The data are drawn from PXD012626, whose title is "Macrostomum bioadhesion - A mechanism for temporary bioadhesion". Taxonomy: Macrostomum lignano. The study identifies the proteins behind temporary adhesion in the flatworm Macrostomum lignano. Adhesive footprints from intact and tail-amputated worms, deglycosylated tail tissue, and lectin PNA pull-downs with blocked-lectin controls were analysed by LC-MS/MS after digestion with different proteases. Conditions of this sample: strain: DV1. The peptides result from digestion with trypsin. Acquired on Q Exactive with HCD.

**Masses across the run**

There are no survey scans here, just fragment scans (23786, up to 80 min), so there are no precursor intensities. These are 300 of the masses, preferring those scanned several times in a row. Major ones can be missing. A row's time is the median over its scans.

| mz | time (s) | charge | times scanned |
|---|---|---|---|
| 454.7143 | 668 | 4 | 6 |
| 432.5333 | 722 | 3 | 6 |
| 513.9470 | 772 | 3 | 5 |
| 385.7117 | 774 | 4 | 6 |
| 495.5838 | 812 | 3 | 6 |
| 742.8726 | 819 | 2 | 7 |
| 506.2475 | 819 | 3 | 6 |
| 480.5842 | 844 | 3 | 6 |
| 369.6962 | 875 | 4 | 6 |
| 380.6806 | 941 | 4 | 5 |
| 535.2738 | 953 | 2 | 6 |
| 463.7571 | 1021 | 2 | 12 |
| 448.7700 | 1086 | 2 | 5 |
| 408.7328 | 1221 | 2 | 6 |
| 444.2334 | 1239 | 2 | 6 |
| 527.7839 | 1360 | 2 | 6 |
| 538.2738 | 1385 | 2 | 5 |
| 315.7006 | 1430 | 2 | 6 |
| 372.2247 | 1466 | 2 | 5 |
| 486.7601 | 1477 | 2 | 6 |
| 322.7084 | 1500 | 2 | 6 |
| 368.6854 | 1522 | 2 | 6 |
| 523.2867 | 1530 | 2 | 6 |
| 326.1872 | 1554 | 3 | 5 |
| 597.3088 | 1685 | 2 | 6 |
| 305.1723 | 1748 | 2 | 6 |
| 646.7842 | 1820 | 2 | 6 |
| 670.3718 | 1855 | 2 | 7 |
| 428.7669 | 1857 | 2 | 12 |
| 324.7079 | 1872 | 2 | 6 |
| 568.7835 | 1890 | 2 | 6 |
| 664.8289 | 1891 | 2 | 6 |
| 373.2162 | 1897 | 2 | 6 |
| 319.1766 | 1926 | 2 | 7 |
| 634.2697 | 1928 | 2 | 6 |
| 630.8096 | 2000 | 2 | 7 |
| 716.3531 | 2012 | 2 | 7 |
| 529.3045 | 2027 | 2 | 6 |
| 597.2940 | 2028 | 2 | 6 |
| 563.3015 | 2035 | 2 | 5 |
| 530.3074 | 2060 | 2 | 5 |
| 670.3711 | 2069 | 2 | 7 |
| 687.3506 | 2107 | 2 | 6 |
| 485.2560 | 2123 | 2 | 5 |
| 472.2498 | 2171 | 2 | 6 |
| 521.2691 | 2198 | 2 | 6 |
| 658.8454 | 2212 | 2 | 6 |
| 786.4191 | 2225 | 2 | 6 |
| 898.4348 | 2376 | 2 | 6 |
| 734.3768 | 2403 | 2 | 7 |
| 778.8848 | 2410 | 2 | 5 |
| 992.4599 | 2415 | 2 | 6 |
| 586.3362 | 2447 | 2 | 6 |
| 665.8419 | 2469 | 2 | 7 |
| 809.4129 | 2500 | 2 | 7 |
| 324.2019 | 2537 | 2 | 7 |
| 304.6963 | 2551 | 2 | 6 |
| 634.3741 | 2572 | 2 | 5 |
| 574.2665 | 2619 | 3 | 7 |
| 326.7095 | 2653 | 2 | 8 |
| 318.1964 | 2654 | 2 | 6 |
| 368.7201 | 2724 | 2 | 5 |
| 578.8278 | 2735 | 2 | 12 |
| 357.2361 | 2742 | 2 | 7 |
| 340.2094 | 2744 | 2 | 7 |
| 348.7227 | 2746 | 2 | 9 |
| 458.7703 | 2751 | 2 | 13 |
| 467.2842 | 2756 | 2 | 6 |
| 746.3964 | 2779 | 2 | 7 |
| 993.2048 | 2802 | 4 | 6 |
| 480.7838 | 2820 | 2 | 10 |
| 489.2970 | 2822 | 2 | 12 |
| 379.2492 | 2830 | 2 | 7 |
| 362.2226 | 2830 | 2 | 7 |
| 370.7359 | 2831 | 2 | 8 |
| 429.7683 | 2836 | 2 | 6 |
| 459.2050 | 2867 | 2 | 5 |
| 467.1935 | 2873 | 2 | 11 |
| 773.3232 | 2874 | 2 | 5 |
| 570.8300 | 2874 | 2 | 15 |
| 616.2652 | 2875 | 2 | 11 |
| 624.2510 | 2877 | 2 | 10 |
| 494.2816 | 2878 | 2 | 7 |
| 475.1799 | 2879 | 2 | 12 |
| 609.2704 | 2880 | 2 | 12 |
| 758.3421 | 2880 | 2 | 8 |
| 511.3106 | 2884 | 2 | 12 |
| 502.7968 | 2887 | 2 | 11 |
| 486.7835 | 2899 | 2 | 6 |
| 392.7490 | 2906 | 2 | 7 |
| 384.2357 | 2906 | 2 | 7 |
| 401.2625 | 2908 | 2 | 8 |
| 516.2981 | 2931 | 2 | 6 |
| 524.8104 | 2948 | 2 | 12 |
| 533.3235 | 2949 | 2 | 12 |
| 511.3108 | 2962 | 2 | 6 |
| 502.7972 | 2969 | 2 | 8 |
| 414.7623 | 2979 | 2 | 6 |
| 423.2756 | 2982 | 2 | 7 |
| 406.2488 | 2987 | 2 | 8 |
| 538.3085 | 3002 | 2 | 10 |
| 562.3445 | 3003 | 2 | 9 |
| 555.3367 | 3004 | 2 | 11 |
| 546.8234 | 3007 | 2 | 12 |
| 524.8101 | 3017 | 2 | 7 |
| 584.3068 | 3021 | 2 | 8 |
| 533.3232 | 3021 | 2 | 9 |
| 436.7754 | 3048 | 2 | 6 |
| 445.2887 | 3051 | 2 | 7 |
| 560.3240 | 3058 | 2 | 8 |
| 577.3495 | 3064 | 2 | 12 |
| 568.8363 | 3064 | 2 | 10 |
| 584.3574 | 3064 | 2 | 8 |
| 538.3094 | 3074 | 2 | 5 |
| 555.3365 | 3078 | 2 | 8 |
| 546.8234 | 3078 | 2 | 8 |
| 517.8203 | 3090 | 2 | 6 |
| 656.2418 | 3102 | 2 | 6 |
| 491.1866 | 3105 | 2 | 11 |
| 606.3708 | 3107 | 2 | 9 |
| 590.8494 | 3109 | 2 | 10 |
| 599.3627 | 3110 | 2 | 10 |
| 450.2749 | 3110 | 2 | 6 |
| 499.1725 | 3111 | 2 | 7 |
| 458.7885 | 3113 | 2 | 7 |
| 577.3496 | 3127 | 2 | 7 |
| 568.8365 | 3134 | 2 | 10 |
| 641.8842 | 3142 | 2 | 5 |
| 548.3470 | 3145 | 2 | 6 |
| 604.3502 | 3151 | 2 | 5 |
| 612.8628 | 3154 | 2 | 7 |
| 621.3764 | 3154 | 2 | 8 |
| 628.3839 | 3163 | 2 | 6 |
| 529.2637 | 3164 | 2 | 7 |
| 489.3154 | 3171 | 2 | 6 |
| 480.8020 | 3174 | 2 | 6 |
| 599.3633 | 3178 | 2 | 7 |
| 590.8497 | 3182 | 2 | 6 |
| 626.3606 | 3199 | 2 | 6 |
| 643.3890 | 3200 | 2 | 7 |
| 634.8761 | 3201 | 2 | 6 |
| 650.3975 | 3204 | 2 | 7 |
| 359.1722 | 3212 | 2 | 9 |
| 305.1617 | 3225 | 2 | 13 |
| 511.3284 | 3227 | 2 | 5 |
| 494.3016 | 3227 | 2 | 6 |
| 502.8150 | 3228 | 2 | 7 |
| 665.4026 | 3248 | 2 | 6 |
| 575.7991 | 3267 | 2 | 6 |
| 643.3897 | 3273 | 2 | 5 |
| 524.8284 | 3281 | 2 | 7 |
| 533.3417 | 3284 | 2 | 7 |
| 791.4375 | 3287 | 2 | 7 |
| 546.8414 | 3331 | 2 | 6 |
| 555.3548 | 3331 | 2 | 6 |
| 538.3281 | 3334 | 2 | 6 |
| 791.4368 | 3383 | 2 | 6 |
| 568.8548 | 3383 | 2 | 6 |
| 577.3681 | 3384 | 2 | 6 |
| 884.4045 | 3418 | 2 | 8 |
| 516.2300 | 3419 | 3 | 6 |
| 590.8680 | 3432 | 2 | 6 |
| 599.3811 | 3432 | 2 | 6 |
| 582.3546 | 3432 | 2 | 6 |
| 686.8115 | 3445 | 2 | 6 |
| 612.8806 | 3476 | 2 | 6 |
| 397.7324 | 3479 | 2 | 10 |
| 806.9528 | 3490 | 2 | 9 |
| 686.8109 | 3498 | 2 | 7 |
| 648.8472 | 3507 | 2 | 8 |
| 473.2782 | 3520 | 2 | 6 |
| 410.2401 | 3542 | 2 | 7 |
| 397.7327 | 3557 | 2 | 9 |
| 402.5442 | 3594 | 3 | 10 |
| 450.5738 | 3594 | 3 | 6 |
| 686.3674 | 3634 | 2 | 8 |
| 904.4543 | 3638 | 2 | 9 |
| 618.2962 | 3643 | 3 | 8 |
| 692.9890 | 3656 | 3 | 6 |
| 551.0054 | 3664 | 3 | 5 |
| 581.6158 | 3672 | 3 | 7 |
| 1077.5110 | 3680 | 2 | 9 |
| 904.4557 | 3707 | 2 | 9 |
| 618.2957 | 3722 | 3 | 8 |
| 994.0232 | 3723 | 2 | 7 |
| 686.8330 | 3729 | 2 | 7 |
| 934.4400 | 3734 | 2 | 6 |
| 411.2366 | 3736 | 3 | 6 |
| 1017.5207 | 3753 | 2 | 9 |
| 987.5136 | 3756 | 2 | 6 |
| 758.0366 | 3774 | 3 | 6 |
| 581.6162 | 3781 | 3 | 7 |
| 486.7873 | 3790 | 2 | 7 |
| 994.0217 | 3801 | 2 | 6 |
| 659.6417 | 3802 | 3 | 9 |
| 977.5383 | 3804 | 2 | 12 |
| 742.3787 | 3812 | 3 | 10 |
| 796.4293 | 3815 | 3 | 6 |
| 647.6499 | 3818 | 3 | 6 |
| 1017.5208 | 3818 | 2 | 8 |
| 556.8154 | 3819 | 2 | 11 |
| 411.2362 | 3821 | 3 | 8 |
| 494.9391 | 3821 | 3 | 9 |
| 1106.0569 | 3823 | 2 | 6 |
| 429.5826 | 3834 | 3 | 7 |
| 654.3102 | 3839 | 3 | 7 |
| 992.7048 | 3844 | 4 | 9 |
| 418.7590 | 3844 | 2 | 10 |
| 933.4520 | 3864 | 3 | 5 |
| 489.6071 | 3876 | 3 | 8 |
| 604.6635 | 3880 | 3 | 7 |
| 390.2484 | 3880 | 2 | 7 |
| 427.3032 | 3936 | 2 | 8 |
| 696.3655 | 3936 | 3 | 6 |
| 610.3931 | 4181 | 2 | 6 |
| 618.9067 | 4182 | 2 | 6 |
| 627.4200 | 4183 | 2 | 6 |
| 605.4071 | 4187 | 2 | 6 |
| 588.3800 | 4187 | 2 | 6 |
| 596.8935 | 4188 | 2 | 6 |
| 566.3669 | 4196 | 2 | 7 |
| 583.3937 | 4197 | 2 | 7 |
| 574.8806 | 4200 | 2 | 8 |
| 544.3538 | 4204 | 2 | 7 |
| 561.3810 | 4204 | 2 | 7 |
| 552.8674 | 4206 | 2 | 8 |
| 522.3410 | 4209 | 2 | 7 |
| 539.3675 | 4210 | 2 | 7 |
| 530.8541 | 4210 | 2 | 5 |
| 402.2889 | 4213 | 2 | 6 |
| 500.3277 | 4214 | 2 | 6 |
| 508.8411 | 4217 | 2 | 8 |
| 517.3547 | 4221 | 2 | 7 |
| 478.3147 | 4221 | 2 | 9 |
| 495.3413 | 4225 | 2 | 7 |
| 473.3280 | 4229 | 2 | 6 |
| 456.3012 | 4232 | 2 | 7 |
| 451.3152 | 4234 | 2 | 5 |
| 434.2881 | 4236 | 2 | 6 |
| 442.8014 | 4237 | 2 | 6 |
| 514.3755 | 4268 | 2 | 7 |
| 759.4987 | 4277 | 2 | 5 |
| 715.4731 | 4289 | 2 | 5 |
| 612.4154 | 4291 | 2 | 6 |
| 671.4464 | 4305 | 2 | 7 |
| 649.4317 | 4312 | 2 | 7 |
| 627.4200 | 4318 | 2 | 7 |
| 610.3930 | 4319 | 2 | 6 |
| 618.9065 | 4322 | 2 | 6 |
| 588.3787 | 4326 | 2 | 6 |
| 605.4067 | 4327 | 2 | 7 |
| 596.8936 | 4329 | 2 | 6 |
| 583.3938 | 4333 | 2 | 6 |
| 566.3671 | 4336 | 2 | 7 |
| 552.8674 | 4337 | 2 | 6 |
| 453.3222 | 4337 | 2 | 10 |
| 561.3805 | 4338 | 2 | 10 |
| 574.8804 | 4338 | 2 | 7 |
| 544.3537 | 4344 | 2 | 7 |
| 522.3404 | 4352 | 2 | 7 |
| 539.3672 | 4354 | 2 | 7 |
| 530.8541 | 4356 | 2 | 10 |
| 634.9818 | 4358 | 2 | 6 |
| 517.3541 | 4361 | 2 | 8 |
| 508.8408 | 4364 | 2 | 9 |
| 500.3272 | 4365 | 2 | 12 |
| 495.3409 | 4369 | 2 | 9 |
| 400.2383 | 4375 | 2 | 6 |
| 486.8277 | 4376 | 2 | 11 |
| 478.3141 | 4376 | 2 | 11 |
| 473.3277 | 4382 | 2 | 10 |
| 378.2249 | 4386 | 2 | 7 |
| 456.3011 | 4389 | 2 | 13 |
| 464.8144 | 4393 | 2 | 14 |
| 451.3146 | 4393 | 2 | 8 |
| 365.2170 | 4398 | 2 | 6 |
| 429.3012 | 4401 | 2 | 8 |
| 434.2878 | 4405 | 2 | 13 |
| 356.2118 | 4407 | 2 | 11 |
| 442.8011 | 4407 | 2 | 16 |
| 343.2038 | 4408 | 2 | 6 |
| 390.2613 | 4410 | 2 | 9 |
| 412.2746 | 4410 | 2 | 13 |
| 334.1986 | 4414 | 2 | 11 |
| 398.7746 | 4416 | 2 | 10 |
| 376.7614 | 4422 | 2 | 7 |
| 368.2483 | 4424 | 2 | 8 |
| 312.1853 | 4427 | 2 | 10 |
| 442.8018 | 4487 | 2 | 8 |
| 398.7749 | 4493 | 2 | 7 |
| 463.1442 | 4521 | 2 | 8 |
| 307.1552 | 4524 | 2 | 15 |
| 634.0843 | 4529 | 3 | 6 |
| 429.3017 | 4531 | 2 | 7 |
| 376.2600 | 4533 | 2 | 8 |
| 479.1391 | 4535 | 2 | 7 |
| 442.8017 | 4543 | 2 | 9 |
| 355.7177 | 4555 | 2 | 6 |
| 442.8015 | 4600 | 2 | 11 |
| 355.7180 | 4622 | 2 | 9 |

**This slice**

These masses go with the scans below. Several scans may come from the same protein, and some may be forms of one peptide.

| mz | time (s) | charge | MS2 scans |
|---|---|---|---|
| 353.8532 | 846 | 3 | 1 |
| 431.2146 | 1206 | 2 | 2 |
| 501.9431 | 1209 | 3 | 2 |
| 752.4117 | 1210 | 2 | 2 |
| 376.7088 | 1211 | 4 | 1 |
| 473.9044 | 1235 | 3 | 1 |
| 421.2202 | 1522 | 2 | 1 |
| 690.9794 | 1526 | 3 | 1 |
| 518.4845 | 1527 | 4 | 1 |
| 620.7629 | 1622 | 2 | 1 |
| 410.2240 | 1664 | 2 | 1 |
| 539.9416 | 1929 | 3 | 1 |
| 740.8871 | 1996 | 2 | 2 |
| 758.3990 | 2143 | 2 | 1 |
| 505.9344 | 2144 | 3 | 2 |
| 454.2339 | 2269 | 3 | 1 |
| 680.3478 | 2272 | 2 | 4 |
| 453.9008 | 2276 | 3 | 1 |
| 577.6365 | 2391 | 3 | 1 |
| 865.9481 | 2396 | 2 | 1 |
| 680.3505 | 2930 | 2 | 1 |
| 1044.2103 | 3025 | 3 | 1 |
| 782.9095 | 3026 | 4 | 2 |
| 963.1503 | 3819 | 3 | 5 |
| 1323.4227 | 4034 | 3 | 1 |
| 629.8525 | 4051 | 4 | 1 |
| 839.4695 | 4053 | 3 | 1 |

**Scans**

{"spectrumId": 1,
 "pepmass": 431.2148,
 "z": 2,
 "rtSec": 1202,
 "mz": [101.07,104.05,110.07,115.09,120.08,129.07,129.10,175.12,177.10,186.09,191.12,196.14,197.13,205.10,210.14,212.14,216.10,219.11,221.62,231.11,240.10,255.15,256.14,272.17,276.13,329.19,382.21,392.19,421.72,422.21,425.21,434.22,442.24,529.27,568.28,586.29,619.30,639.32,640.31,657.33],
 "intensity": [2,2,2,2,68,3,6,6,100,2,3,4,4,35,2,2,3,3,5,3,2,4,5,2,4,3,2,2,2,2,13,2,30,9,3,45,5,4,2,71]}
Ions assigned: {"y1": 175.12, "y4": 529.27, "y5": 586.29, "y6": 657.33, "b2": 205.10, "b3": 276.13, "y4-H2O^2+": 256.14, "y5-H2O": 568.28, "y6-H2O": 639.32, "y6-NH3": 640.31, "a2": 177.10, "parent-H2O^2+": 422.21, "GA internal": 129.07, "GQ internal": 186.09, "imm Q": 101.07, "imm F": 120.08}
Call: FGAGQPER, probability 90%

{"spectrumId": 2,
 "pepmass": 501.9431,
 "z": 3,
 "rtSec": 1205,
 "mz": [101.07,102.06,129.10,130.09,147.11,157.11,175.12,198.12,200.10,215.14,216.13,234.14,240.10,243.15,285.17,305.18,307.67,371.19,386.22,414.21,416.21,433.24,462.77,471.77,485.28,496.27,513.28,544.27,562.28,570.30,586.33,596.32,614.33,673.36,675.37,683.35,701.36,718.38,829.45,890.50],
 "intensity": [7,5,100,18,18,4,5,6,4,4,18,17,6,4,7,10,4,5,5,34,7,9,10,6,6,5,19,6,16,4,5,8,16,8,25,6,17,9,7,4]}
Ions assigned: {"y1": 147.11, "y2": 234.14, "y3": 305.18, "y4": 433.24, "y5": 562.28, "y6": 675.37, "y8": 890.50, "y9^2+": 496.27, "b2": 285.17, "b3": 414.21, "b4": 513.28, "b5": 614.33, "b5^2+": 307.67, "b6": 701.36, "b7": 829.45, "b8^2+": 471.77, "y1-H2O": 129.10, "y1-NH3": 130.09, "y2-H2O": 216.13, "y4-NH3": 416.21, "y5-H2O": 544.27, "b5-H2O": 596.32, "b6-H2O": 683.35, "b8-H2O^2+": 462.77, "a3": 386.22, "a4": 485.28, "a5": 586.33, "a6": 673.36, "QA internal": 200.10, "LEQ internal": 371.19, "imm Q": 101.07, "imm E": 102.06}
Call: RQEVTSKLEQASK, probability 99%

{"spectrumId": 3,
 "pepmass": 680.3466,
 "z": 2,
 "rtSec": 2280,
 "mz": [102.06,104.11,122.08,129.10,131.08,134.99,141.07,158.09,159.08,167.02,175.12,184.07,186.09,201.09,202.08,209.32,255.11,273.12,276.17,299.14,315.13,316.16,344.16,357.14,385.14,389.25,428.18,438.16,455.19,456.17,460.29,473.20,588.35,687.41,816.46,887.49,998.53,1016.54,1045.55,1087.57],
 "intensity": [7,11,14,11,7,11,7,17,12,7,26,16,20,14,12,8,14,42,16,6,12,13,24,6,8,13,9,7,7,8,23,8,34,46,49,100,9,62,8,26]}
Ions assigned: {"y1": 175.12, "y2": 276.17, "y3": 389.25, "y4": 460.29, "y5": 588.35, "y6": 687.41, "y7": 816.46, "y8": 887.49, "y9": 1016.54, "y10": 1087.57, "b2": 159.08, "b3": 273.12, "b4": 344.16, "b5": 473.20, "y1-NH3": 158.09, "y9-H2O": 998.53, "b2-H2O": 141.07, "b3-H2O": 255.11, "b5-H2O": 455.19, "b5-NH3": 456.17, "a2": 131.08, "a4": 316.16, "SN-H2O internal": 184.07, "NA internal": 186.09, "AE internal": 201.09, "SN internal": 202.08, "NAE internal": 315.13, "imm E": 102.06}
Call: ASNAEAEVQALTR, probability 99%

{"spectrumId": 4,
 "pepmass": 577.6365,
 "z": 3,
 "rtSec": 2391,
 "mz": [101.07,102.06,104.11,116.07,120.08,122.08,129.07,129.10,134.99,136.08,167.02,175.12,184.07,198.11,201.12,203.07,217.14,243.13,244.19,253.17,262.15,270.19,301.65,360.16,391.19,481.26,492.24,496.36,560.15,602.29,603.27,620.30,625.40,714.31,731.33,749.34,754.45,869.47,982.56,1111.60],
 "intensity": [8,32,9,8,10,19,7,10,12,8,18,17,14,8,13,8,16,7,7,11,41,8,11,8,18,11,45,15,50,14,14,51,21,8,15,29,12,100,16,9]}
Ions assigned: {"y1": 175.12, "y2": 262.15, "y3": 391.19, "y4": 492.24, "y5": 620.30, "y6": 749.34, "b2": 270.19, "b4": 496.36, "b5": 625.40, "b6": 754.45, "b7": 869.47, "b8": 982.56, "b9": 1111.60, "y5-H2O": 602.29, "y5-NH3": 603.27, "y5-H2O^2+": 301.65, "y6-H2O": 731.33, "b2-NH3": 253.17, "LE internal": 243.13, "imm Q": 101.07, "imm E": 102.06}
Call: IRLLEEDLEQTESR, probability 99%

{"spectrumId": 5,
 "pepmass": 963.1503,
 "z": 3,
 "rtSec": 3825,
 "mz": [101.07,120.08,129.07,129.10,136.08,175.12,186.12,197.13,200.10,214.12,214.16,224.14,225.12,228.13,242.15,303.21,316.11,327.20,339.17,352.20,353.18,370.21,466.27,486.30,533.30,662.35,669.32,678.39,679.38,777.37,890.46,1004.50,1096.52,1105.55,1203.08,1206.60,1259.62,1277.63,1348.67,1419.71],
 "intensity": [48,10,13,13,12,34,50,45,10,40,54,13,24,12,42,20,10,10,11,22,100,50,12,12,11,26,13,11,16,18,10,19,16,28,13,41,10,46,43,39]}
Ions assigned: {"y1": 175.12, "y2": 303.21, "y4": 533.30, "y5": 662.35, "y6": 777.37, "y7": 890.46, "y8": 1004.50, "y9": 1105.55, "y10": 1206.60, "y11": 1277.63, "y12": 1348.67, "y13": 1419.71, "y20^2+": 1096.52, "y22^2+": 1203.08, "y23^2+": 1259.62, "b2": 242.15, "b3": 370.21, "b2-H2O": 224.14, "b2-NH3": 225.12, "b3-H2O": 352.20, "b3-NH3": 353.18, "b4-NH3": 466.27, "b6-H2O": 678.39, "b6-NH3": 679.38, "a1": 101.07, "a2": 214.16, "NV-CO internal": 186.12, "AQ internal": 200.10, "NV internal": 214.12, "IN internal": 228.13, "DEA internal": 316.11, "INV internal": 327.20}
Call: QLQINVDEAQDTLAAATTNLDETEKR, probability 99%

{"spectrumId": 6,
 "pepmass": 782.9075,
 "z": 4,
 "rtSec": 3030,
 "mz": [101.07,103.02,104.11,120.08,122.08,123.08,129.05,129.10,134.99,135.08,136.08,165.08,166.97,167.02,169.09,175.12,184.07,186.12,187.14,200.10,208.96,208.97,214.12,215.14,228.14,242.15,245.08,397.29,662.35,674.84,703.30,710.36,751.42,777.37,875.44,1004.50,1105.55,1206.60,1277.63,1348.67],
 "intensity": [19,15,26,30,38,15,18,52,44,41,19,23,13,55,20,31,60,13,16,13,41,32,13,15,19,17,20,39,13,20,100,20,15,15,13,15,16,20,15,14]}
Compared with scan 5, this peptide measures about 241.17 Da heavier. The peaks in common include that scan's y1, y5, y6, y8, y9, y10, y11 and y12.
Ions assigned: {"y1": 175.12, "y5": 662.35, "y6": 777.37, "y8": 1004.50, "y9": 1105.55, "y10": 1206.60, "y11": 1277.63, "y12": 1348.67, "y12^2+": 674.84, "y13^2+": 710.36, "imm Q": 101.07}
Call: LKQLQINVDEAQDTLAAATTNLDETEKR, probability 90%

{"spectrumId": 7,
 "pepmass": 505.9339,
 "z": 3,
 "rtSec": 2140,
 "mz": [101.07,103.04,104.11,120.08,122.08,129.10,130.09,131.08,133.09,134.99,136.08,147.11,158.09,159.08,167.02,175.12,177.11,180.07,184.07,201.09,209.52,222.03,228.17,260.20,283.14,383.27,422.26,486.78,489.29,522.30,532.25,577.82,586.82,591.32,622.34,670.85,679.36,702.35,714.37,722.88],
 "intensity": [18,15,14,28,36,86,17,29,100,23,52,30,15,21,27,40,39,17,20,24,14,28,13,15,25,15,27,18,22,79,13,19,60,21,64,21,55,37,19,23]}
Ions assigned: {"y1": 175.12, "y7^2+": 422.26, "y8^2+": 486.78, "y9^2+": 522.30, "y10^2+": 586.82, "y11^2+": 622.34, "y12^2+": 679.36, "y13^2+": 722.88, "b2": 159.08, "y1-NH3": 158.09, "y10-H2O^2+": 577.82, "y12-NH3^2+": 670.85, "y13-NH3^2+": 714.37, "a2": 131.08, "imm Q": 101.07}
Call: ASNAEAEVQALTRR, probability 99%

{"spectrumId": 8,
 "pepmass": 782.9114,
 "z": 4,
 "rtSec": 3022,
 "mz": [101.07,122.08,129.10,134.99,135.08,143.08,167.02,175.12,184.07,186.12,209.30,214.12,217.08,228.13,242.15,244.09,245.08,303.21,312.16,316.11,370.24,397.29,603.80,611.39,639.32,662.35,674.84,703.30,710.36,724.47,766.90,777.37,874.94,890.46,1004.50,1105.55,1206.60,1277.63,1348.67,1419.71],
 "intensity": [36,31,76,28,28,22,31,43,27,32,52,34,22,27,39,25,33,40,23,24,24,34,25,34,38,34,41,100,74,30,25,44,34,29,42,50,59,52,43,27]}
Same precursor as scan 6 and at about the same time. Recurring here: that scan's y6, y8, y9, y10, y11, y12, y12^2+ and y13^2+.
Ions assigned: {"y1": 175.12, "y2": 303.21, "y5": 662.35, "y6": 777.37, "y7": 890.46, "y8": 1004.50, "y9": 1105.55, "y10": 1206.60, "y10^2+": 603.80, "y11": 1277.63, "y11^2+": 639.32, "y12": 1348.67, "y12^2+": 674.84, "y13": 1419.71, "y13^2+": 710.36, "y14^2+": 766.90, "y16^2+": 874.94, "b3": 370.24, "b5": 611.39, "b6": 724.47, "AA internal": 143.08, "NV-CO internal": 186.12, "NV internal": 214.12, "DT internal": 217.08, "IN internal": 228.13, "QL internal": 242.15, "QD internal": 244.09, "DE internal": 245.08, "DEA internal": 316.11, "imm Q": 101.07}
Call: LKQLQINVDEAQDTLAAATTNLDETEKR, probability 98%

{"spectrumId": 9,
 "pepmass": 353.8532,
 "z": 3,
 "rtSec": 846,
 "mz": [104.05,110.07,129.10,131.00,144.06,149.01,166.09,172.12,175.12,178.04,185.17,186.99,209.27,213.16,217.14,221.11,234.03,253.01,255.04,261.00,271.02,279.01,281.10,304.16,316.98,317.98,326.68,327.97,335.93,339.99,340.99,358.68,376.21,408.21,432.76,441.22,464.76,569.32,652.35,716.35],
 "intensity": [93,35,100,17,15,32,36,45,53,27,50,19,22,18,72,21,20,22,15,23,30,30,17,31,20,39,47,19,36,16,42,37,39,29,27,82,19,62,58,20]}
Ions assigned: {"y1": 175.12, "y2": 304.16, "y3": 441.22, "y3^2+": 221.11, "y4": 569.32, "y5": 716.35, "y5^2+": 358.68, "y6^2+": 408.21, "y7^2+": 464.76, "y5-CH4SO": 652.35, "y5-CH4SO^2+": 326.68, "y6-CH4SO^2+": 376.21, "y7-CH4SO^2+": 432.76, "a2": 217.14, "imm M": 104.05, "imm H": 110.07}
Call: MLVM(+15.99)KHER, probability 99%

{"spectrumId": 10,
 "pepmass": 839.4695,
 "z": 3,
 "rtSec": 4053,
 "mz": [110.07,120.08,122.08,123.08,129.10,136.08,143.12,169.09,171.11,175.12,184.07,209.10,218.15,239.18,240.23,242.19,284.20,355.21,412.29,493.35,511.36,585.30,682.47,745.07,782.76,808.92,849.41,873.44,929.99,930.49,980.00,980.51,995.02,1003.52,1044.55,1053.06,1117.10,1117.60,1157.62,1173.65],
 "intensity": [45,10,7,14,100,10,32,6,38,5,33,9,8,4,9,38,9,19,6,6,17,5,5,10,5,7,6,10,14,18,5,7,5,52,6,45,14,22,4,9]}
Ions assigned: {"y2": 218.15, "y3": 355.21, "y5": 585.30, "y7": 849.41, "y14^2+": 808.92, "y15^2+": 873.44, "y16^2+": 929.99, "y17^2+": 1003.52, "y18^2+": 1053.06, "y19^2+": 1117.10, "y19^3+": 745.07, "y20^2+": 1173.65, "y20^3+": 782.76, "b2": 171.11, "b3": 284.20, "b4": 412.29, "b5": 511.36, "y1-H2O": 129.10, "y17-NH3^2+": 995.02, "y18-NH3^2+": 1044.55, "b5-H2O": 493.35, "a2": 143.12, "HA internal": 209.10, "LK internal": 242.19, "imm H": 110.07, "imm F": 120.08, "imm Y": 136.08, "y16^2+ isotope": 930.49, "y19^2+ isotope": 1117.60}
Call: AVLKVFLENVIRDAVTYTEHAK, probability 99%

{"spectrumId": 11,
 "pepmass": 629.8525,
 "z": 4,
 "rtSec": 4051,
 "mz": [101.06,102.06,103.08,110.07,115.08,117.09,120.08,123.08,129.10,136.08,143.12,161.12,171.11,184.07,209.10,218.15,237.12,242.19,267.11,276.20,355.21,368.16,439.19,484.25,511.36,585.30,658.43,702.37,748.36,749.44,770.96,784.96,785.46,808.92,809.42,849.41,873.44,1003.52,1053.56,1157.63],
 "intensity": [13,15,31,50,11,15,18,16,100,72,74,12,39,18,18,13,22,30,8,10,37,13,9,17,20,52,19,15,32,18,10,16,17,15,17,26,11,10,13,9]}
The same neutral mass as scan 10, in a different charge state and at about the same time. The peaks in common include scan 10's b5, y2, y3, y5, y7, y14^2+, y15^2+ and y17^2+.
Ions assigned: {"y2": 218.15, "y3": 355.21, "y4": 484.25, "y5": 585.30, "y6": 748.36, "y7": 849.41, "y12^2+": 702.37, "y14^2+": 808.92, "y15^2+": 873.44, "y17^2+": 1003.52, "b2": 171.11, "b5": 511.36, "b6": 658.43, "b13^2+": 749.44, "b14^2+": 784.96, "y1-H2O": 129.10, "a2": 143.12, "HA internal": 209.10, "LK internal": 242.19, "EH internal": 267.11, "TEH internal": 368.16, "TEHA internal": 439.19, "imm E": 102.06, "imm H": 110.07, "imm F": 120.08, "imm Y": 136.08, "b14^2+ isotope": 785.46, "y14^2+ isotope": 809.42}
Call: AVLKVFLENVIRDAVTYTEHAK, probability 99%

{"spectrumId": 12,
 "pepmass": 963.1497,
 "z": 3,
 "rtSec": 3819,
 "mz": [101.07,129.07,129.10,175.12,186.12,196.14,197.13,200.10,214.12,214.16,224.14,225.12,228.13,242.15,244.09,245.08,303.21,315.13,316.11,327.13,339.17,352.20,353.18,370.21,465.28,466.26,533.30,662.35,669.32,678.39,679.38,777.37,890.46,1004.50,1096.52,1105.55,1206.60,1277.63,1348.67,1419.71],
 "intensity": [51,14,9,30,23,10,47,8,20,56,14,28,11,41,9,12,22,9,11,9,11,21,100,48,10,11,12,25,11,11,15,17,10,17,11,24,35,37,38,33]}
The same precursor as scan 5 and at about the same time. Recurring here: that scan's y7, y8, y9, y10, y11, y12, y13 and y20^2+.
Ions assigned: {"y1": 175.12, "y2": 303.21, "y4": 533.30, "y5": 662.35, "y6": 777.37, "y7": 890.46, "y8": 1004.50, "y9": 1105.55, "y10": 1206.60, "y11": 1277.63, "y12": 1348.67, "y13": 1419.71, "y20^2+": 1096.52, "b2": 242.15, "b3": 370.21, "b2-H2O": 224.14, "b2-NH3": 225.12, "b3-H2O": 352.20, "b3-NH3": 353.18, "b4-H2O": 465.28, "b4-NH3": 466.26, "b6-H2O": 678.39, "b6-NH3": 679.38, "a1": 101.07, "a2": 214.16, "NV-CO internal": 186.12, "AQ internal": 200.10, "NV internal": 214.12, "IN internal": 228.13, "QD internal": 244.09, "DE internal": 245.08, "AQD internal": 315.13, "DEA internal": 316.11}
Call: QLQINVDEAQDTLAAATTNLDETEKR, probability 99%

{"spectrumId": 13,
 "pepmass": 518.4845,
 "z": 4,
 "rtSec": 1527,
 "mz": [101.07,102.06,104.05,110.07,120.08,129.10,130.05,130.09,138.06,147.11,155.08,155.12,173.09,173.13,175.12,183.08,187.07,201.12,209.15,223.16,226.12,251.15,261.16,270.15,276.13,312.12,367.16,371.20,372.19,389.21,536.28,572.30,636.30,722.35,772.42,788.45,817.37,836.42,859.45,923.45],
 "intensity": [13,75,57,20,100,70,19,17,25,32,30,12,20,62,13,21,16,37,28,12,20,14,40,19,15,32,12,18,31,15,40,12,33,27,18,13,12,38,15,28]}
Ions assigned: {"y1": 147.11, "y2": 261.16, "y3": 389.21, "y4": 536.28, "y6": 722.35, "y1-H2O": 129.10, "y1-NH3": 130.09, "y3-H2O": 371.20, "y3-NH3": 372.19, "b2-H2O": 183.08, "b3-H2O": 312.12, "a1": 102.06, "a2": 173.09, "GE internal": 187.07, "FQ internal": 276.13, "imm Q": 101.07, "imm M": 104.05, "imm F": 120.08}
Call: EAEMNKKEEEMGEFQNK, probability 90%

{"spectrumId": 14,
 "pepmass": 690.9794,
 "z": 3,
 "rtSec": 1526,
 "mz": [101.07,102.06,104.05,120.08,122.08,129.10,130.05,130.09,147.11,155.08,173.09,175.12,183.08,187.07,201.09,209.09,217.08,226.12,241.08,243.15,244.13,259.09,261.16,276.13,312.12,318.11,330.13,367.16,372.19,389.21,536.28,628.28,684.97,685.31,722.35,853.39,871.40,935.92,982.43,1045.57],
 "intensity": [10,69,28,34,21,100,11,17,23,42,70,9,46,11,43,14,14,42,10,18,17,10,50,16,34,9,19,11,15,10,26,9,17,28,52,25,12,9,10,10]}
Same neutral mass as scan 13, in a different charge state and at about the same time. The peaks in common include that scan's y1, y2, y3, y4 and y6.
Ions assigned: {"y1": 147.11, "y2": 261.16, "y3": 389.21, "y4": 536.28, "y6": 722.35, "y7": 853.39, "y8": 982.43, "y14^2+": 871.40, "y15^2+": 935.92, "b2": 201.09, "b3": 330.13, "y1-H2O": 129.10, "y1-NH3": 130.09, "y2-H2O": 243.15, "y2-NH3": 244.13, "y3-NH3": 372.19, "b2-H2O": 183.08, "b3-H2O": 312.12, "a1": 102.06, "a2": 173.09, "parent-H2O^3+": 684.97, "parent-NH3^3+": 685.31, "GE internal": 187.07, "EE-H2O internal": 241.08, "EE internal": 259.09, "FQ internal": 276.13, "EMG internal": 318.11, "imm Q": 101.07, "imm M": 104.05, "imm F": 120.08}
Call: EAEMNKKEEEMGEFQNK, probability 99%

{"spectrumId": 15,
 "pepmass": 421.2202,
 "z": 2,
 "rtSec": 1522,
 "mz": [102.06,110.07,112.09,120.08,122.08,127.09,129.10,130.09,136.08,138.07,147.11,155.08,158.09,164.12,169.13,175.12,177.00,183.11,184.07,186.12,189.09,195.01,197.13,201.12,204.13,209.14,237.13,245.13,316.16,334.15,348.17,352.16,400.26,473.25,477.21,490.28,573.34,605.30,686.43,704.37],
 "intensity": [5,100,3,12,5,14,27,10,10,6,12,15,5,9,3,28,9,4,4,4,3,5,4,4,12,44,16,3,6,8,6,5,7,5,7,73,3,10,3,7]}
Ions assigned: {"y1": 175.12, "y4": 490.28, "y5": 605.30, "y6": 704.37, "b2": 237.13, "b3": 352.16, "y1-NH3": 158.09, "y4-NH3": 473.25, "b3-H2O": 334.15, "a2": 209.14, "PF internal": 245.13, "PFA internal": 316.16, "imm H": 110.07, "imm R-NH3": 112.09, "imm F": 120.08}
Call: HVDPFAR, probability 95%

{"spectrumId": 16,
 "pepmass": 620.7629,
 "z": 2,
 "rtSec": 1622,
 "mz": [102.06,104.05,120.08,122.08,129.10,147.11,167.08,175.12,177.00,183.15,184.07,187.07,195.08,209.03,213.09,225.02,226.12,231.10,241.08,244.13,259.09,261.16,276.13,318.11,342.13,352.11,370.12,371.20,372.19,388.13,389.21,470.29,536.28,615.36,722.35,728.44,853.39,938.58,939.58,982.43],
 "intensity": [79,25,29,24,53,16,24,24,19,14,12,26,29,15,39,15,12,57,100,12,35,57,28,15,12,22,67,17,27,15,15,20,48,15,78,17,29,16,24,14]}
Compared with scan 13, the neutral mass is about 830.40 Da lighter. The peaks in common include scan 13's y1, y2, y3, y4 and y6.
Ions assigned: {"y1": 147.11, "y2": 261.16, "y3": 389.21, "y4": 536.28, "y6": 722.35, "y7": 853.39, "y8": 982.43, "b2": 259.09, "b3": 388.13, "y1-H2O": 129.10, "y2-NH3": 244.13, "y3-H2O": 371.20, "y3-NH3": 372.19, "b2-H2O": 241.08, "b3-H2O": 370.12, "a1": 102.06, "a2": 231.10, "GE internal": 187.07, "FQ internal": 276.13, "EMG internal": 318.11, "imm M": 104.05, "imm F": 120.08}
Call: EEEMGEFQNK, probability 99%

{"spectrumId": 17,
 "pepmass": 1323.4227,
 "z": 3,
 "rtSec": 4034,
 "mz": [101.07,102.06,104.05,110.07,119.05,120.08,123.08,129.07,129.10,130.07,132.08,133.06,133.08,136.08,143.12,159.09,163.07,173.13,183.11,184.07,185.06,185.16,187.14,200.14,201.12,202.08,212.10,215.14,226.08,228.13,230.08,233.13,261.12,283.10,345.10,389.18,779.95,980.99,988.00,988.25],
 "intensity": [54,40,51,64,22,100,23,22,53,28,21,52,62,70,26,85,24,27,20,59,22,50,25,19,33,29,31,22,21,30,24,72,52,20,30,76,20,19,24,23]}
Ions assigned: none
Call: unidentified

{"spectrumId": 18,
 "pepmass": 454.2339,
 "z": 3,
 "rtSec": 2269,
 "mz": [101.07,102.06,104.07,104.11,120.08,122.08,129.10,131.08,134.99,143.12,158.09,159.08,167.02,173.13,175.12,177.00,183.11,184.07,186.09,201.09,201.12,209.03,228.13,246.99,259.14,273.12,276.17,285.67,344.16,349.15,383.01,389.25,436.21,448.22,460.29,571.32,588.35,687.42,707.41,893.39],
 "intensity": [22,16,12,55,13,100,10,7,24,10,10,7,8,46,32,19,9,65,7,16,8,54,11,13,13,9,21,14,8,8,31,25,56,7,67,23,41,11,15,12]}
Ions assigned: {"y1": 175.12, "y2": 276.17, "y3": 389.25, "y4": 460.29, "y5": 588.35, "y6": 687.42, "b2": 159.08, "b3": 273.12, "b4": 344.16, "y1-NH3": 158.09, "y2-NH3": 259.14, "y5-NH3": 571.32, "y5-H2O^2+": 285.67, "a2": 131.08, "imm Q": 101.07, "imm E": 102.06}
Call: ASNAEAEVQALTR with an M+1 precursor, probability 99%

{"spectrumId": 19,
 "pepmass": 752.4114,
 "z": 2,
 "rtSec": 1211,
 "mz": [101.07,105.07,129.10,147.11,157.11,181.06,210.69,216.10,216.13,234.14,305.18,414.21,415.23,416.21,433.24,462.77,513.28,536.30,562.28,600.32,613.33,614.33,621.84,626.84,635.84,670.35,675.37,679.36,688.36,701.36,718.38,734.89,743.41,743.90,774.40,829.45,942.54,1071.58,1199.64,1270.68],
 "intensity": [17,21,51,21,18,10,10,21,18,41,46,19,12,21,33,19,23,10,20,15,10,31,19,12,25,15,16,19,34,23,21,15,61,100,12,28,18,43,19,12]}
Same neutral mass as scan 2, in a different charge state and at about the same time. Shared peaks include that scan's b6, b7, y1, y2, y3, y4, y5 and y6.
Ions assigned: {"y1": 147.11, "y2": 234.14, "y3": 305.18, "y4": 433.24, "y5": 562.28, "y6": 675.37, "b3": 414.21, "b4": 513.28, "b5": 614.33, "b6": 701.36, "b7": 829.45, "b7^2+": 415.23, "b8": 942.54, "b9": 1071.58, "b9^2+": 536.30, "b10": 1199.64, "b10^2+": 600.32, "b11": 1270.68, "b11^2+": 635.84, "b12^2+": 679.36, "y1-H2O": 129.10, "y2-H2O": 216.13, "y4-NH3": 416.21, "b8-H2O^2+": 462.77, "b11-H2O^2+": 626.84, "b12-H2O^2+": 670.35, "parent-H2O^2+": 743.41, "parent-NH3^2+": 743.90, "imm Q": 101.07}
Call: RQEVTSKLEQASK, probability 99%

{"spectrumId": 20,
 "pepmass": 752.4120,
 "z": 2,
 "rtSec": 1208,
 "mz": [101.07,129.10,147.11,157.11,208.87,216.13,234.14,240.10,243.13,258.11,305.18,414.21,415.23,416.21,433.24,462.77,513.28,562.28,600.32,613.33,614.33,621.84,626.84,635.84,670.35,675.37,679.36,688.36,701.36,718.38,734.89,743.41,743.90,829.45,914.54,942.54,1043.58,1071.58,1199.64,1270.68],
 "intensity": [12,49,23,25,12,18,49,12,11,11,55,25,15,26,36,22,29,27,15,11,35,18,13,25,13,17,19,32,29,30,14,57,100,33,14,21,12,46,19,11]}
Same precursor as scan 19 and at about the same time. The peaks in common include scan 19's b11^2+, b12^2+, y1, y2, y3, y4, y5 and y6.
Ions assigned: {"y1": 147.11, "y2": 234.14, "y3": 305.18, "y4": 433.24, "y5": 562.28, "y6": 675.37, "b3": 414.21, "b4": 513.28, "b5": 614.33, "b6": 701.36, "b7": 829.45, "b7^2+": 415.23, "b8": 942.54, "b9": 1071.58, "b10": 1199.64, "b10^2+": 600.32, "b11": 1270.68, "b11^2+": 635.84, "b12^2+": 679.36, "y1-H2O": 129.10, "y2-H2O": 216.13, "y4-NH3": 416.21, "b8-H2O^2+": 462.77, "b11-H2O^2+": 626.84, "b12-H2O^2+": 670.35, "a8": 914.54, "a9": 1043.58, "parent-H2O^2+": 743.41, "parent-NH3^2+": 743.90, "QE-H2O internal": 240.10, "LE internal": 243.13, "QE internal": 258.11, "imm Q": 101.07}
Call: RQEVTSKLEQASK, probability 99%

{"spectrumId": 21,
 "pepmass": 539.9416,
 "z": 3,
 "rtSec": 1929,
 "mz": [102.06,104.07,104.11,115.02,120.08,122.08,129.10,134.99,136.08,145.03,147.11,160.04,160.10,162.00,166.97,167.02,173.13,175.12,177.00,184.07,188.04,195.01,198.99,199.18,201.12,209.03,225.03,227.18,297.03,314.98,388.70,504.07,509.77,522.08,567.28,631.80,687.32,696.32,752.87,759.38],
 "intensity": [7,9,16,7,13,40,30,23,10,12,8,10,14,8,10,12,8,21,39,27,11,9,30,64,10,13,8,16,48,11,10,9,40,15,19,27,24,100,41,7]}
Ions assigned: {"y1": 175.12, "y6^2+": 388.70, "y8^2+": 509.77, "y9^2+": 567.28, "y10^2+": 631.80, "y11^2+": 696.32, "y12^2+": 752.87, "b2": 227.18, "y6-NH3": 759.38, "y11-H2O^2+": 687.32, "a2": 199.18, "imm E": 102.06}
Call: LLEEDLEQTESRR, probability 99%

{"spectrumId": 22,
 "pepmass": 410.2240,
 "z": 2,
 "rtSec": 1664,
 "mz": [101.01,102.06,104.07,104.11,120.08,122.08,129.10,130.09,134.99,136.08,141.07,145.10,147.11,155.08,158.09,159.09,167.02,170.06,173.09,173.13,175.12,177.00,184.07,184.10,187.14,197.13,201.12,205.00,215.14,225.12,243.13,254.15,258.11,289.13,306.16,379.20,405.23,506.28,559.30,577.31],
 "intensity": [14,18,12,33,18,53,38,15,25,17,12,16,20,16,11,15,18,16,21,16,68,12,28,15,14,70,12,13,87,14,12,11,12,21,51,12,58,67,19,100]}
Ions assigned: {"y1": 175.12, "y2": 306.16, "y3": 405.23, "y4": 506.28, "y5": 577.31, "b2": 243.13, "y1-NH3": 158.09, "y2-NH3": 289.13, "y5-H2O": 559.30, "b2-H2O": 225.12, "a1": 102.06, "a2": 215.14, "AT-CO internal": 145.10, "AT-H2O internal": 155.08, "AT internal": 173.09, "TV-CO internal": 173.13, "TV internal": 201.12}
Call: ELATVMR, probability 99%

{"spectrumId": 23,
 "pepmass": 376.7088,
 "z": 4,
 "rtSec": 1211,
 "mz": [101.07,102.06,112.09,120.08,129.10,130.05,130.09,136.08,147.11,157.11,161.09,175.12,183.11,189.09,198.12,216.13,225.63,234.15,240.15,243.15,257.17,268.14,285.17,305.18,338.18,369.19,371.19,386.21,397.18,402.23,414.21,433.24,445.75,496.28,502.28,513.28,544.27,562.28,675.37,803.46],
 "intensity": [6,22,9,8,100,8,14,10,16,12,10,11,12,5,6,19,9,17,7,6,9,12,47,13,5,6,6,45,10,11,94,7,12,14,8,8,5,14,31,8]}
Same neutral mass as scan 2, in a different charge state and at about the same time. The peaks in common include that scan's b4, y1, y2, y3, y4, y5, y6 and y9^2+.
Ions assigned: {"y1": 147.11, "y2": 234.15, "y3": 305.18, "y4": 433.24, "y5": 562.28, "y6": 675.37, "y7": 803.46, "y7^2+": 402.23, "y8^2+": 445.75, "y9^2+": 496.28, "b2": 285.17, "b3": 414.21, "b4": 513.28, "y1-H2O": 129.10, "y1-NH3": 130.09, "y2-H2O": 216.13, "y5-H2O": 544.27, "b2-NH3": 268.14, "b3-NH3": 397.18, "a2": 257.17, "a3": 386.21, "TS-CO internal": 161.09, "TS internal": 189.09, "LEQ internal": 371.19, "imm Q": 101.07, "imm E": 102.06, "imm R-NH3": 112.09}
Call: RQEVTSKLEQASK, probability 99%

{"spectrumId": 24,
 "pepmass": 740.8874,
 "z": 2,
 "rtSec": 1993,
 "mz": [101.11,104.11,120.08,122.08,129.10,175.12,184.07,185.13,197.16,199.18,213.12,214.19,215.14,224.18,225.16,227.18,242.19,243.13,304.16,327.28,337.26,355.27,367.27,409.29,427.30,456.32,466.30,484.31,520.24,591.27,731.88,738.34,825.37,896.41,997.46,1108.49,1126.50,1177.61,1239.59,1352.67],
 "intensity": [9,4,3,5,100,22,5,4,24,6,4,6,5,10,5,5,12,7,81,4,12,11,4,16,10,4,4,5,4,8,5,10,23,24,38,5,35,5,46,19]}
Ions assigned: {"y1": 175.12, "y2": 304.16, "y4": 520.24, "y5": 591.27, "y6": 738.34, "y7": 825.37, "y8": 896.41, "y9": 997.46, "y10": 1126.50, "y11": 1239.59, "y12": 1352.67, "b2": 242.19, "b3": 355.27, "b4": 484.31, "b11": 1177.61, "y10-H2O": 1108.49, "b2-H2O": 224.18, "b2-NH3": 225.16, "b3-H2O": 337.26, "b4-H2O": 466.30, "a1": 101.11, "a2": 214.19, "a3": 327.28, "a4": 456.32, "parent-H2O^2+": 731.88, "LL-CO internal": 199.18, "LE-CO internal": 215.14, "LL internal": 227.18, "LE internal": 243.13, "imm F": 120.08}
Call: KLLETASFATDER, probability 99%

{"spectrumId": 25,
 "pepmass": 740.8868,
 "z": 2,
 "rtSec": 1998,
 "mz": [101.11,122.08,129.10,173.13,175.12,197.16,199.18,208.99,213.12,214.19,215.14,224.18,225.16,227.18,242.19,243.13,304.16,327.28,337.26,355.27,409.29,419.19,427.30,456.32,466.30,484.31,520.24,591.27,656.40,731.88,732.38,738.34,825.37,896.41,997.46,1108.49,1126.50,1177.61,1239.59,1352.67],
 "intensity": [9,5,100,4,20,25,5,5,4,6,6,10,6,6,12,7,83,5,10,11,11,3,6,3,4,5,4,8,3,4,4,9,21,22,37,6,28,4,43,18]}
Same precursor as scan 24 and at about the same time. Shared peaks include that scan's y5, y6, y7, y8, y9, y10, y11 and y12.
Ions assigned: {"y1": 175.12, "y2": 304.16, "y3": 419.19, "y4": 520.24, "y5": 591.27, "y6": 738.34, "y7": 825.37, "y8": 896.41, "y9": 997.46, "y10": 1126.50, "y11": 1239.59, "y12": 1352.67, "b2": 242.19, "b3": 355.27, "b4": 484.31, "b6": 656.40, "b11": 1177.61, "y10-H2O": 1108.49, "b2-H2O": 224.18, "b2-NH3": 225.16, "b3-H2O": 337.26, "b4-H2O": 466.30, "a1": 101.11, "a2": 214.19, "a3": 327.28, "a4": 456.32, "parent-H2O^2+": 731.88, "parent-NH3^2+": 732.38, "LL-CO internal": 199.18, "LE-CO internal": 215.14, "LL internal": 227.18, "LE internal": 243.13}
Call: KLLETASFATDER, probability 99%

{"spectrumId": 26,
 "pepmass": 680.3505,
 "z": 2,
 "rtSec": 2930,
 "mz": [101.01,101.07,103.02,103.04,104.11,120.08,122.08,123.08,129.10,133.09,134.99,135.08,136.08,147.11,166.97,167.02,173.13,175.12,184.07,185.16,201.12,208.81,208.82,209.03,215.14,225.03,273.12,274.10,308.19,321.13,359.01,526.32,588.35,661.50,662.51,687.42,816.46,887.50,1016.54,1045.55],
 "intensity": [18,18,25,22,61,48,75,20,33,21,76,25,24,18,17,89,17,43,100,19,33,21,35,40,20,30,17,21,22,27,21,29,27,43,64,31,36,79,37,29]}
Same precursor as scan 3, but 11 min later. Recurring here: scan 3's b3, y1, y5, y6, y7, y8 and y9.
Ions assigned: {"y1": 175.12, "y5": 588.35, "y6": 687.42, "y7": 816.46, "y8": 887.50, "y9": 1016.54, "b3": 273.12, "imm Q": 101.07}
Call: ASNAEAEVQALTR, probability 99%

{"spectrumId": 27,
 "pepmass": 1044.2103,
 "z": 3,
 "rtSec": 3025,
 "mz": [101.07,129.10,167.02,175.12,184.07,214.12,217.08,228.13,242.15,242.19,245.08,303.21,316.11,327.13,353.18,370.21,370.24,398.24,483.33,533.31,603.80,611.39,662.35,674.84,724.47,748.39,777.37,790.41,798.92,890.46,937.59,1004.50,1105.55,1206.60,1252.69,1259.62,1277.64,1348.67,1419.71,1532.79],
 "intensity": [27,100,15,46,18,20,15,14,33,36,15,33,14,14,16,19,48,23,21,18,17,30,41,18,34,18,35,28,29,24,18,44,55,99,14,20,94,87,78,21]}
Ions assigned: {"y1": 175.12, "y2": 303.21, "y4": 533.31, "y5": 662.35, "y6": 777.37, "y7": 890.46, "y8": 1004.50, "y9": 1105.55, "y10": 1206.60, "y10^2+": 603.80, "y11": 1277.64, "y12": 1348.67, "y12^2+": 674.84, "y13": 1419.71, "y14": 1532.79, "y23^2+": 1259.62, "b2": 242.19, "b3": 370.24, "b4": 483.33, "b5": 611.39, "b6": 724.47, "b8": 937.59, "b11": 1252.69, "b13^2+": 748.39, "b14^2+": 798.92, "b14-NH3^2+": 790.41, "NV internal": 214.12, "DT internal": 217.08, "IN internal": 228.13, "QL internal": 242.15, "DE internal": 245.08, "DEA internal": 316.11, "QLQ internal": 370.21, "imm Q": 101.07}
Call: LKQLQINVDEAQDTLAAATTNLDETEKR with an M+2 precursor, probability 99%

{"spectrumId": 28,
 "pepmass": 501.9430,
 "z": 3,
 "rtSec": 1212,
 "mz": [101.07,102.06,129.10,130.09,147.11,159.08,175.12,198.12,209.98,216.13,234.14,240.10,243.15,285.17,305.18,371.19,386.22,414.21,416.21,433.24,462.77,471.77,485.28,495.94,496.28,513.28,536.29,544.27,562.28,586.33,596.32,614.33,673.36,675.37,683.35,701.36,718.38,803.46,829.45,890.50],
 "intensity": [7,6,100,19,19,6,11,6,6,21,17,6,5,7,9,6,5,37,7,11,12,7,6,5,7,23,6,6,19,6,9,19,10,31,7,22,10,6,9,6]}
Same precursor as scan 2 and at about the same time. The peaks in common include scan 2's y1, y2, y3, y4, y5, y6, y8 and y9^2+.
Ions assigned: {"y1": 147.11, "y2": 234.14, "y3": 305.18, "y4": 433.24, "y5": 562.28, "y6": 675.37, "y7": 803.46, "y8": 890.50, "y9^2+": 496.28, "b2": 285.17, "b3": 414.21, "b4": 513.28, "b5": 614.33, "b6": 701.36, "b7": 829.45, "b8^2+": 471.77, "b9^2+": 536.29, "y1-H2O": 129.10, "y1-NH3": 130.09, "y2-H2O": 216.13, "y4-NH3": 416.21, "y5-H2O": 544.27, "b5-H2O": 596.32, "b6-H2O": 683.35, "b8-H2O^2+": 462.77, "a3": 386.22, "a4": 485.28, "a5": 586.33, "a6": 673.36, "parent-H2O^3+": 495.94, "AS internal": 159.08, "LEQ internal": 371.19, "imm Q": 101.07, "imm E": 102.06}
Call: RQEVTSKLEQASK, probability 99%

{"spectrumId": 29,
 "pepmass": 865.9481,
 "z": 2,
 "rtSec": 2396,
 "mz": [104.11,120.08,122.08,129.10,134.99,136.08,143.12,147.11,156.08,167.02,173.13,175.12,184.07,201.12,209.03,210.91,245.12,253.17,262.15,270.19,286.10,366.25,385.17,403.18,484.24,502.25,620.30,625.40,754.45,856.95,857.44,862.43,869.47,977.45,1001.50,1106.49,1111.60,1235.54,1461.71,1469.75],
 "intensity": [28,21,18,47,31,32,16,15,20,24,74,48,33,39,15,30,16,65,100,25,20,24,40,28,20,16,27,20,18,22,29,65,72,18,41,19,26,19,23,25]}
The same neutral mass as scan 4, at another charge and at about the same time. Shared peaks include scan 4's b2, b5, b6, b7, b9, y1, y2 and y5.
Ions assigned: {"y1": 175.12, "y2": 262.15, "y5": 620.30, "y7": 862.43, "y8": 977.45, "y9": 1106.49, "y10": 1235.54, "y12": 1461.71, "b2": 270.19, "b5": 625.40, "b6": 754.45, "b7": 869.47, "b9": 1111.60, "b12": 1469.75, "y2-NH3": 245.12, "b2-NH3": 253.17, "b3-NH3": 366.25, "parent-H2O^2+": 856.95, "parent-NH3^2+": 857.44}
Call: IRLLEEDLEQTESR, probability 99%

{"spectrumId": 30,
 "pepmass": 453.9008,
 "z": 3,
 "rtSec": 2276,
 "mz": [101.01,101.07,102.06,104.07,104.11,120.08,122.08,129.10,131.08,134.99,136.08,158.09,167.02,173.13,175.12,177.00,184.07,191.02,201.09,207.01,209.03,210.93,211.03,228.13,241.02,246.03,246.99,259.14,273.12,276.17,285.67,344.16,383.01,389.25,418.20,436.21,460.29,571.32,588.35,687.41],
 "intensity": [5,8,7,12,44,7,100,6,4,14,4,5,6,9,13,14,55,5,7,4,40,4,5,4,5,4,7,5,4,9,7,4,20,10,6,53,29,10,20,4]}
The same neutral mass as scan 3, at another charge and at about the same time. Shared peaks include that scan's b3, b4, y1, y2, y3, y4, y5 and y6.
Ions assigned: {"y1": 175.12, "y2": 276.17, "y3": 389.25, "y4": 460.29, "y5": 588.35, "y6": 687.41, "b3": 273.12, "b4": 344.16, "y1-NH3": 158.09, "y2-NH3": 259.14, "y5-NH3": 571.32, "y5-H2O^2+": 285.67, "a2": 131.08, "imm Q": 101.07, "imm E": 102.06}
Call: ASNAEAEVQALTR, probability 99%

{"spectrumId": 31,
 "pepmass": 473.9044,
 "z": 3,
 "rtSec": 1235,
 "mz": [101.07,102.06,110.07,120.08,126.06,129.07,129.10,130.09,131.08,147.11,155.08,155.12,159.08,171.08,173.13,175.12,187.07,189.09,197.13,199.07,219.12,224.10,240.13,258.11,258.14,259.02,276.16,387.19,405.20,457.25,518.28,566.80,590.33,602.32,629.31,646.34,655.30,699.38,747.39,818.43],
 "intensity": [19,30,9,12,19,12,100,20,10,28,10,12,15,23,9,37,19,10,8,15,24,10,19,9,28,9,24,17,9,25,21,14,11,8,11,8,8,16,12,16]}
Ions assigned: {"y1": 147.11, "y2": 276.16, "y3": 405.20, "y4": 518.28, "y5": 646.34, "y6": 747.39, "y7": 818.43, "y10^2+": 566.80, "y11^2+": 602.32, "y1-H2O": 129.10, "y1-NH3": 130.09, "y2-H2O": 258.14, "y3-H2O": 387.19, "y5-NH3": 629.31, "b2-H2O": 199.07, "b7-H2O": 655.30, "a1": 102.06, "a2": 189.09, "AGE internal": 258.11, "imm Q": 101.07}
Call: ESAGEKATQLEEK, probability 99%

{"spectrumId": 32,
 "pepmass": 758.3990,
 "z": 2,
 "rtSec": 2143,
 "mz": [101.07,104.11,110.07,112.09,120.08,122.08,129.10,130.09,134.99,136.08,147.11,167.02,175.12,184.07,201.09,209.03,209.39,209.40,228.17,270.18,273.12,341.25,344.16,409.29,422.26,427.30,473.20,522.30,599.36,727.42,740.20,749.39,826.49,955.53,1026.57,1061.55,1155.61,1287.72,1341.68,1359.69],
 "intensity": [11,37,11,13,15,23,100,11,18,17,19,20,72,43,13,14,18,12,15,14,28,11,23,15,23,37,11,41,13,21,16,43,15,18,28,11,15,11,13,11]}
Same neutral mass as scan 7, in a different charge state and at about the same time. Recurring here: scan 7's y1, y7^2+ and y9^2+.
Ions assigned: {"y1": 175.12, "y7^2+": 422.26, "y9^2+": 522.30, "b3": 273.12, "b4": 344.16, "b5": 473.20, "b13": 1341.68, "y5-NH3": 599.36, "y6-NH3": 727.42, "y7-NH3": 826.49, "y8-NH3": 955.53, "y9-NH3": 1026.57, "y10-NH3": 1155.61, "parent-H2O^2+": 749.39, "AE internal": 201.09, "imm Q": 101.07, "imm R-NH3": 112.09}
Call: ASNAEAEVQALTRR, probability 90%

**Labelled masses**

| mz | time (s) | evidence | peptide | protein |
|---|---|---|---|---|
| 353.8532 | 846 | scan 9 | MLVM(+15.99)KHER | Tropomyosin (A0A267H1L2) |
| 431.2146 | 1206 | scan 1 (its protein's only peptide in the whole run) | FGAGQPER | FIST_C domain-containing protein (A0A267G3S5) (rests on one peptide) |
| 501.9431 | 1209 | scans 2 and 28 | RQEVTSKLEQASK | Tropomyosin (A0A267H1L2) |
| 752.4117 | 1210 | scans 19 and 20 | RQEVTSKLEQASK | Tropomyosin (A0A267H1L2) |
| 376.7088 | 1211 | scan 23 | RQEVTSKLEQASK | Tropomyosin (A0A267H1L2) |
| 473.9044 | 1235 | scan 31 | ESAGEKATQLEEK | Tropomyosin (A0A267H1L2) |
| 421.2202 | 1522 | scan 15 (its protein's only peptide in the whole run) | HVDPFAR | Uncharacterized protein (A0A267H502) (rests on one peptide) |
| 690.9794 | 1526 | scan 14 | EAEMNKKEEEMGEFQNK | Tropomyosin (A0A267H1L2) |
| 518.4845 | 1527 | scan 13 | EAEMNKKEEEMGEFQNK | Tropomyosin (A0A267H1L2) |
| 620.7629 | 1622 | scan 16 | EEEMGEFQNK | Tropomyosin (A0A267H1L2) |
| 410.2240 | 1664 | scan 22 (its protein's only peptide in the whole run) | ELATVMR | Uncharacterized protein (A0A267DEQ5) (rests on one peptide) |
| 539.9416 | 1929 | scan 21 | LLEEDLEQTESRR | Tropomyosin (A0A267H1L2) |
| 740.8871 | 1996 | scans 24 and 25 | KLLETASFATDER | Tropomyosin (A0A267H1L2) |
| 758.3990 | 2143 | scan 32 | ASNAEAEVQALTRR | Tropomyosin (A0A267H1L2) |
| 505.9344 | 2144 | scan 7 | ASNAEAEVQALTRR | Tropomyosin (A0A267H1L2) |
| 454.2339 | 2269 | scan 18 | ASNAEAEVQALTR with an M+1 precursor | Tropomyosin (A0A267H1L2) |
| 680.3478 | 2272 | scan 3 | ASNAEAEVQALTR | Tropomyosin (A0A267H1L2) |
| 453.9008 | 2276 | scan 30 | ASNAEAEVQALTR | Tropomyosin (A0A267H1L2) |
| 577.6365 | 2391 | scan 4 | IRLLEEDLEQTESR | Tropomyosin (A0A267H1L2) |
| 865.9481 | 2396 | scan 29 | IRLLEEDLEQTESR | Tropomyosin (A0A267H1L2) |
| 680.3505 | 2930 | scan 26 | ASNAEAEVQALTR | Tropomyosin (A0A267H1L2) |
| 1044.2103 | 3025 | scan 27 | LKQLQINVDEAQDTLAAATTNLDETEKR with an M+2 precursor | Tropomyosin (A0A267H1L2) |
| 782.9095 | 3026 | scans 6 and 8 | LKQLQINVDEAQDTLAAATTNLDETEKR | Tropomyosin (A0A267H1L2) |
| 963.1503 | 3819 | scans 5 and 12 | QLQINVDEAQDTLAAATTNLDETEKR | Tropomyosin (A0A267H1L2) |
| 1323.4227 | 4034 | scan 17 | not assigned | - |
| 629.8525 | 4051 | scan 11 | AVLKVFLENVIRDAVTYTEHAK | Histone H4 (A0A1I8JLE2) |
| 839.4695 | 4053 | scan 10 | AVLKVFLENVIRDAVTYTEHAK | Histone H4 (A0A1I8JLE2) |

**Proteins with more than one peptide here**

- Scans 2, 3, 4, 5, 6, 7, 8, 9, 12, 13, 14, 16, 18, 19, 20, 21, 23, 24, 25, 26, 27, 28, 29, 30, 31 and 32: 12 peptides of Tropomyosin (BOX15_Mlig018936g2, A0A267H1L2). These scans cover residues 64-84, 89-174 and 184-196 of its 340 residues.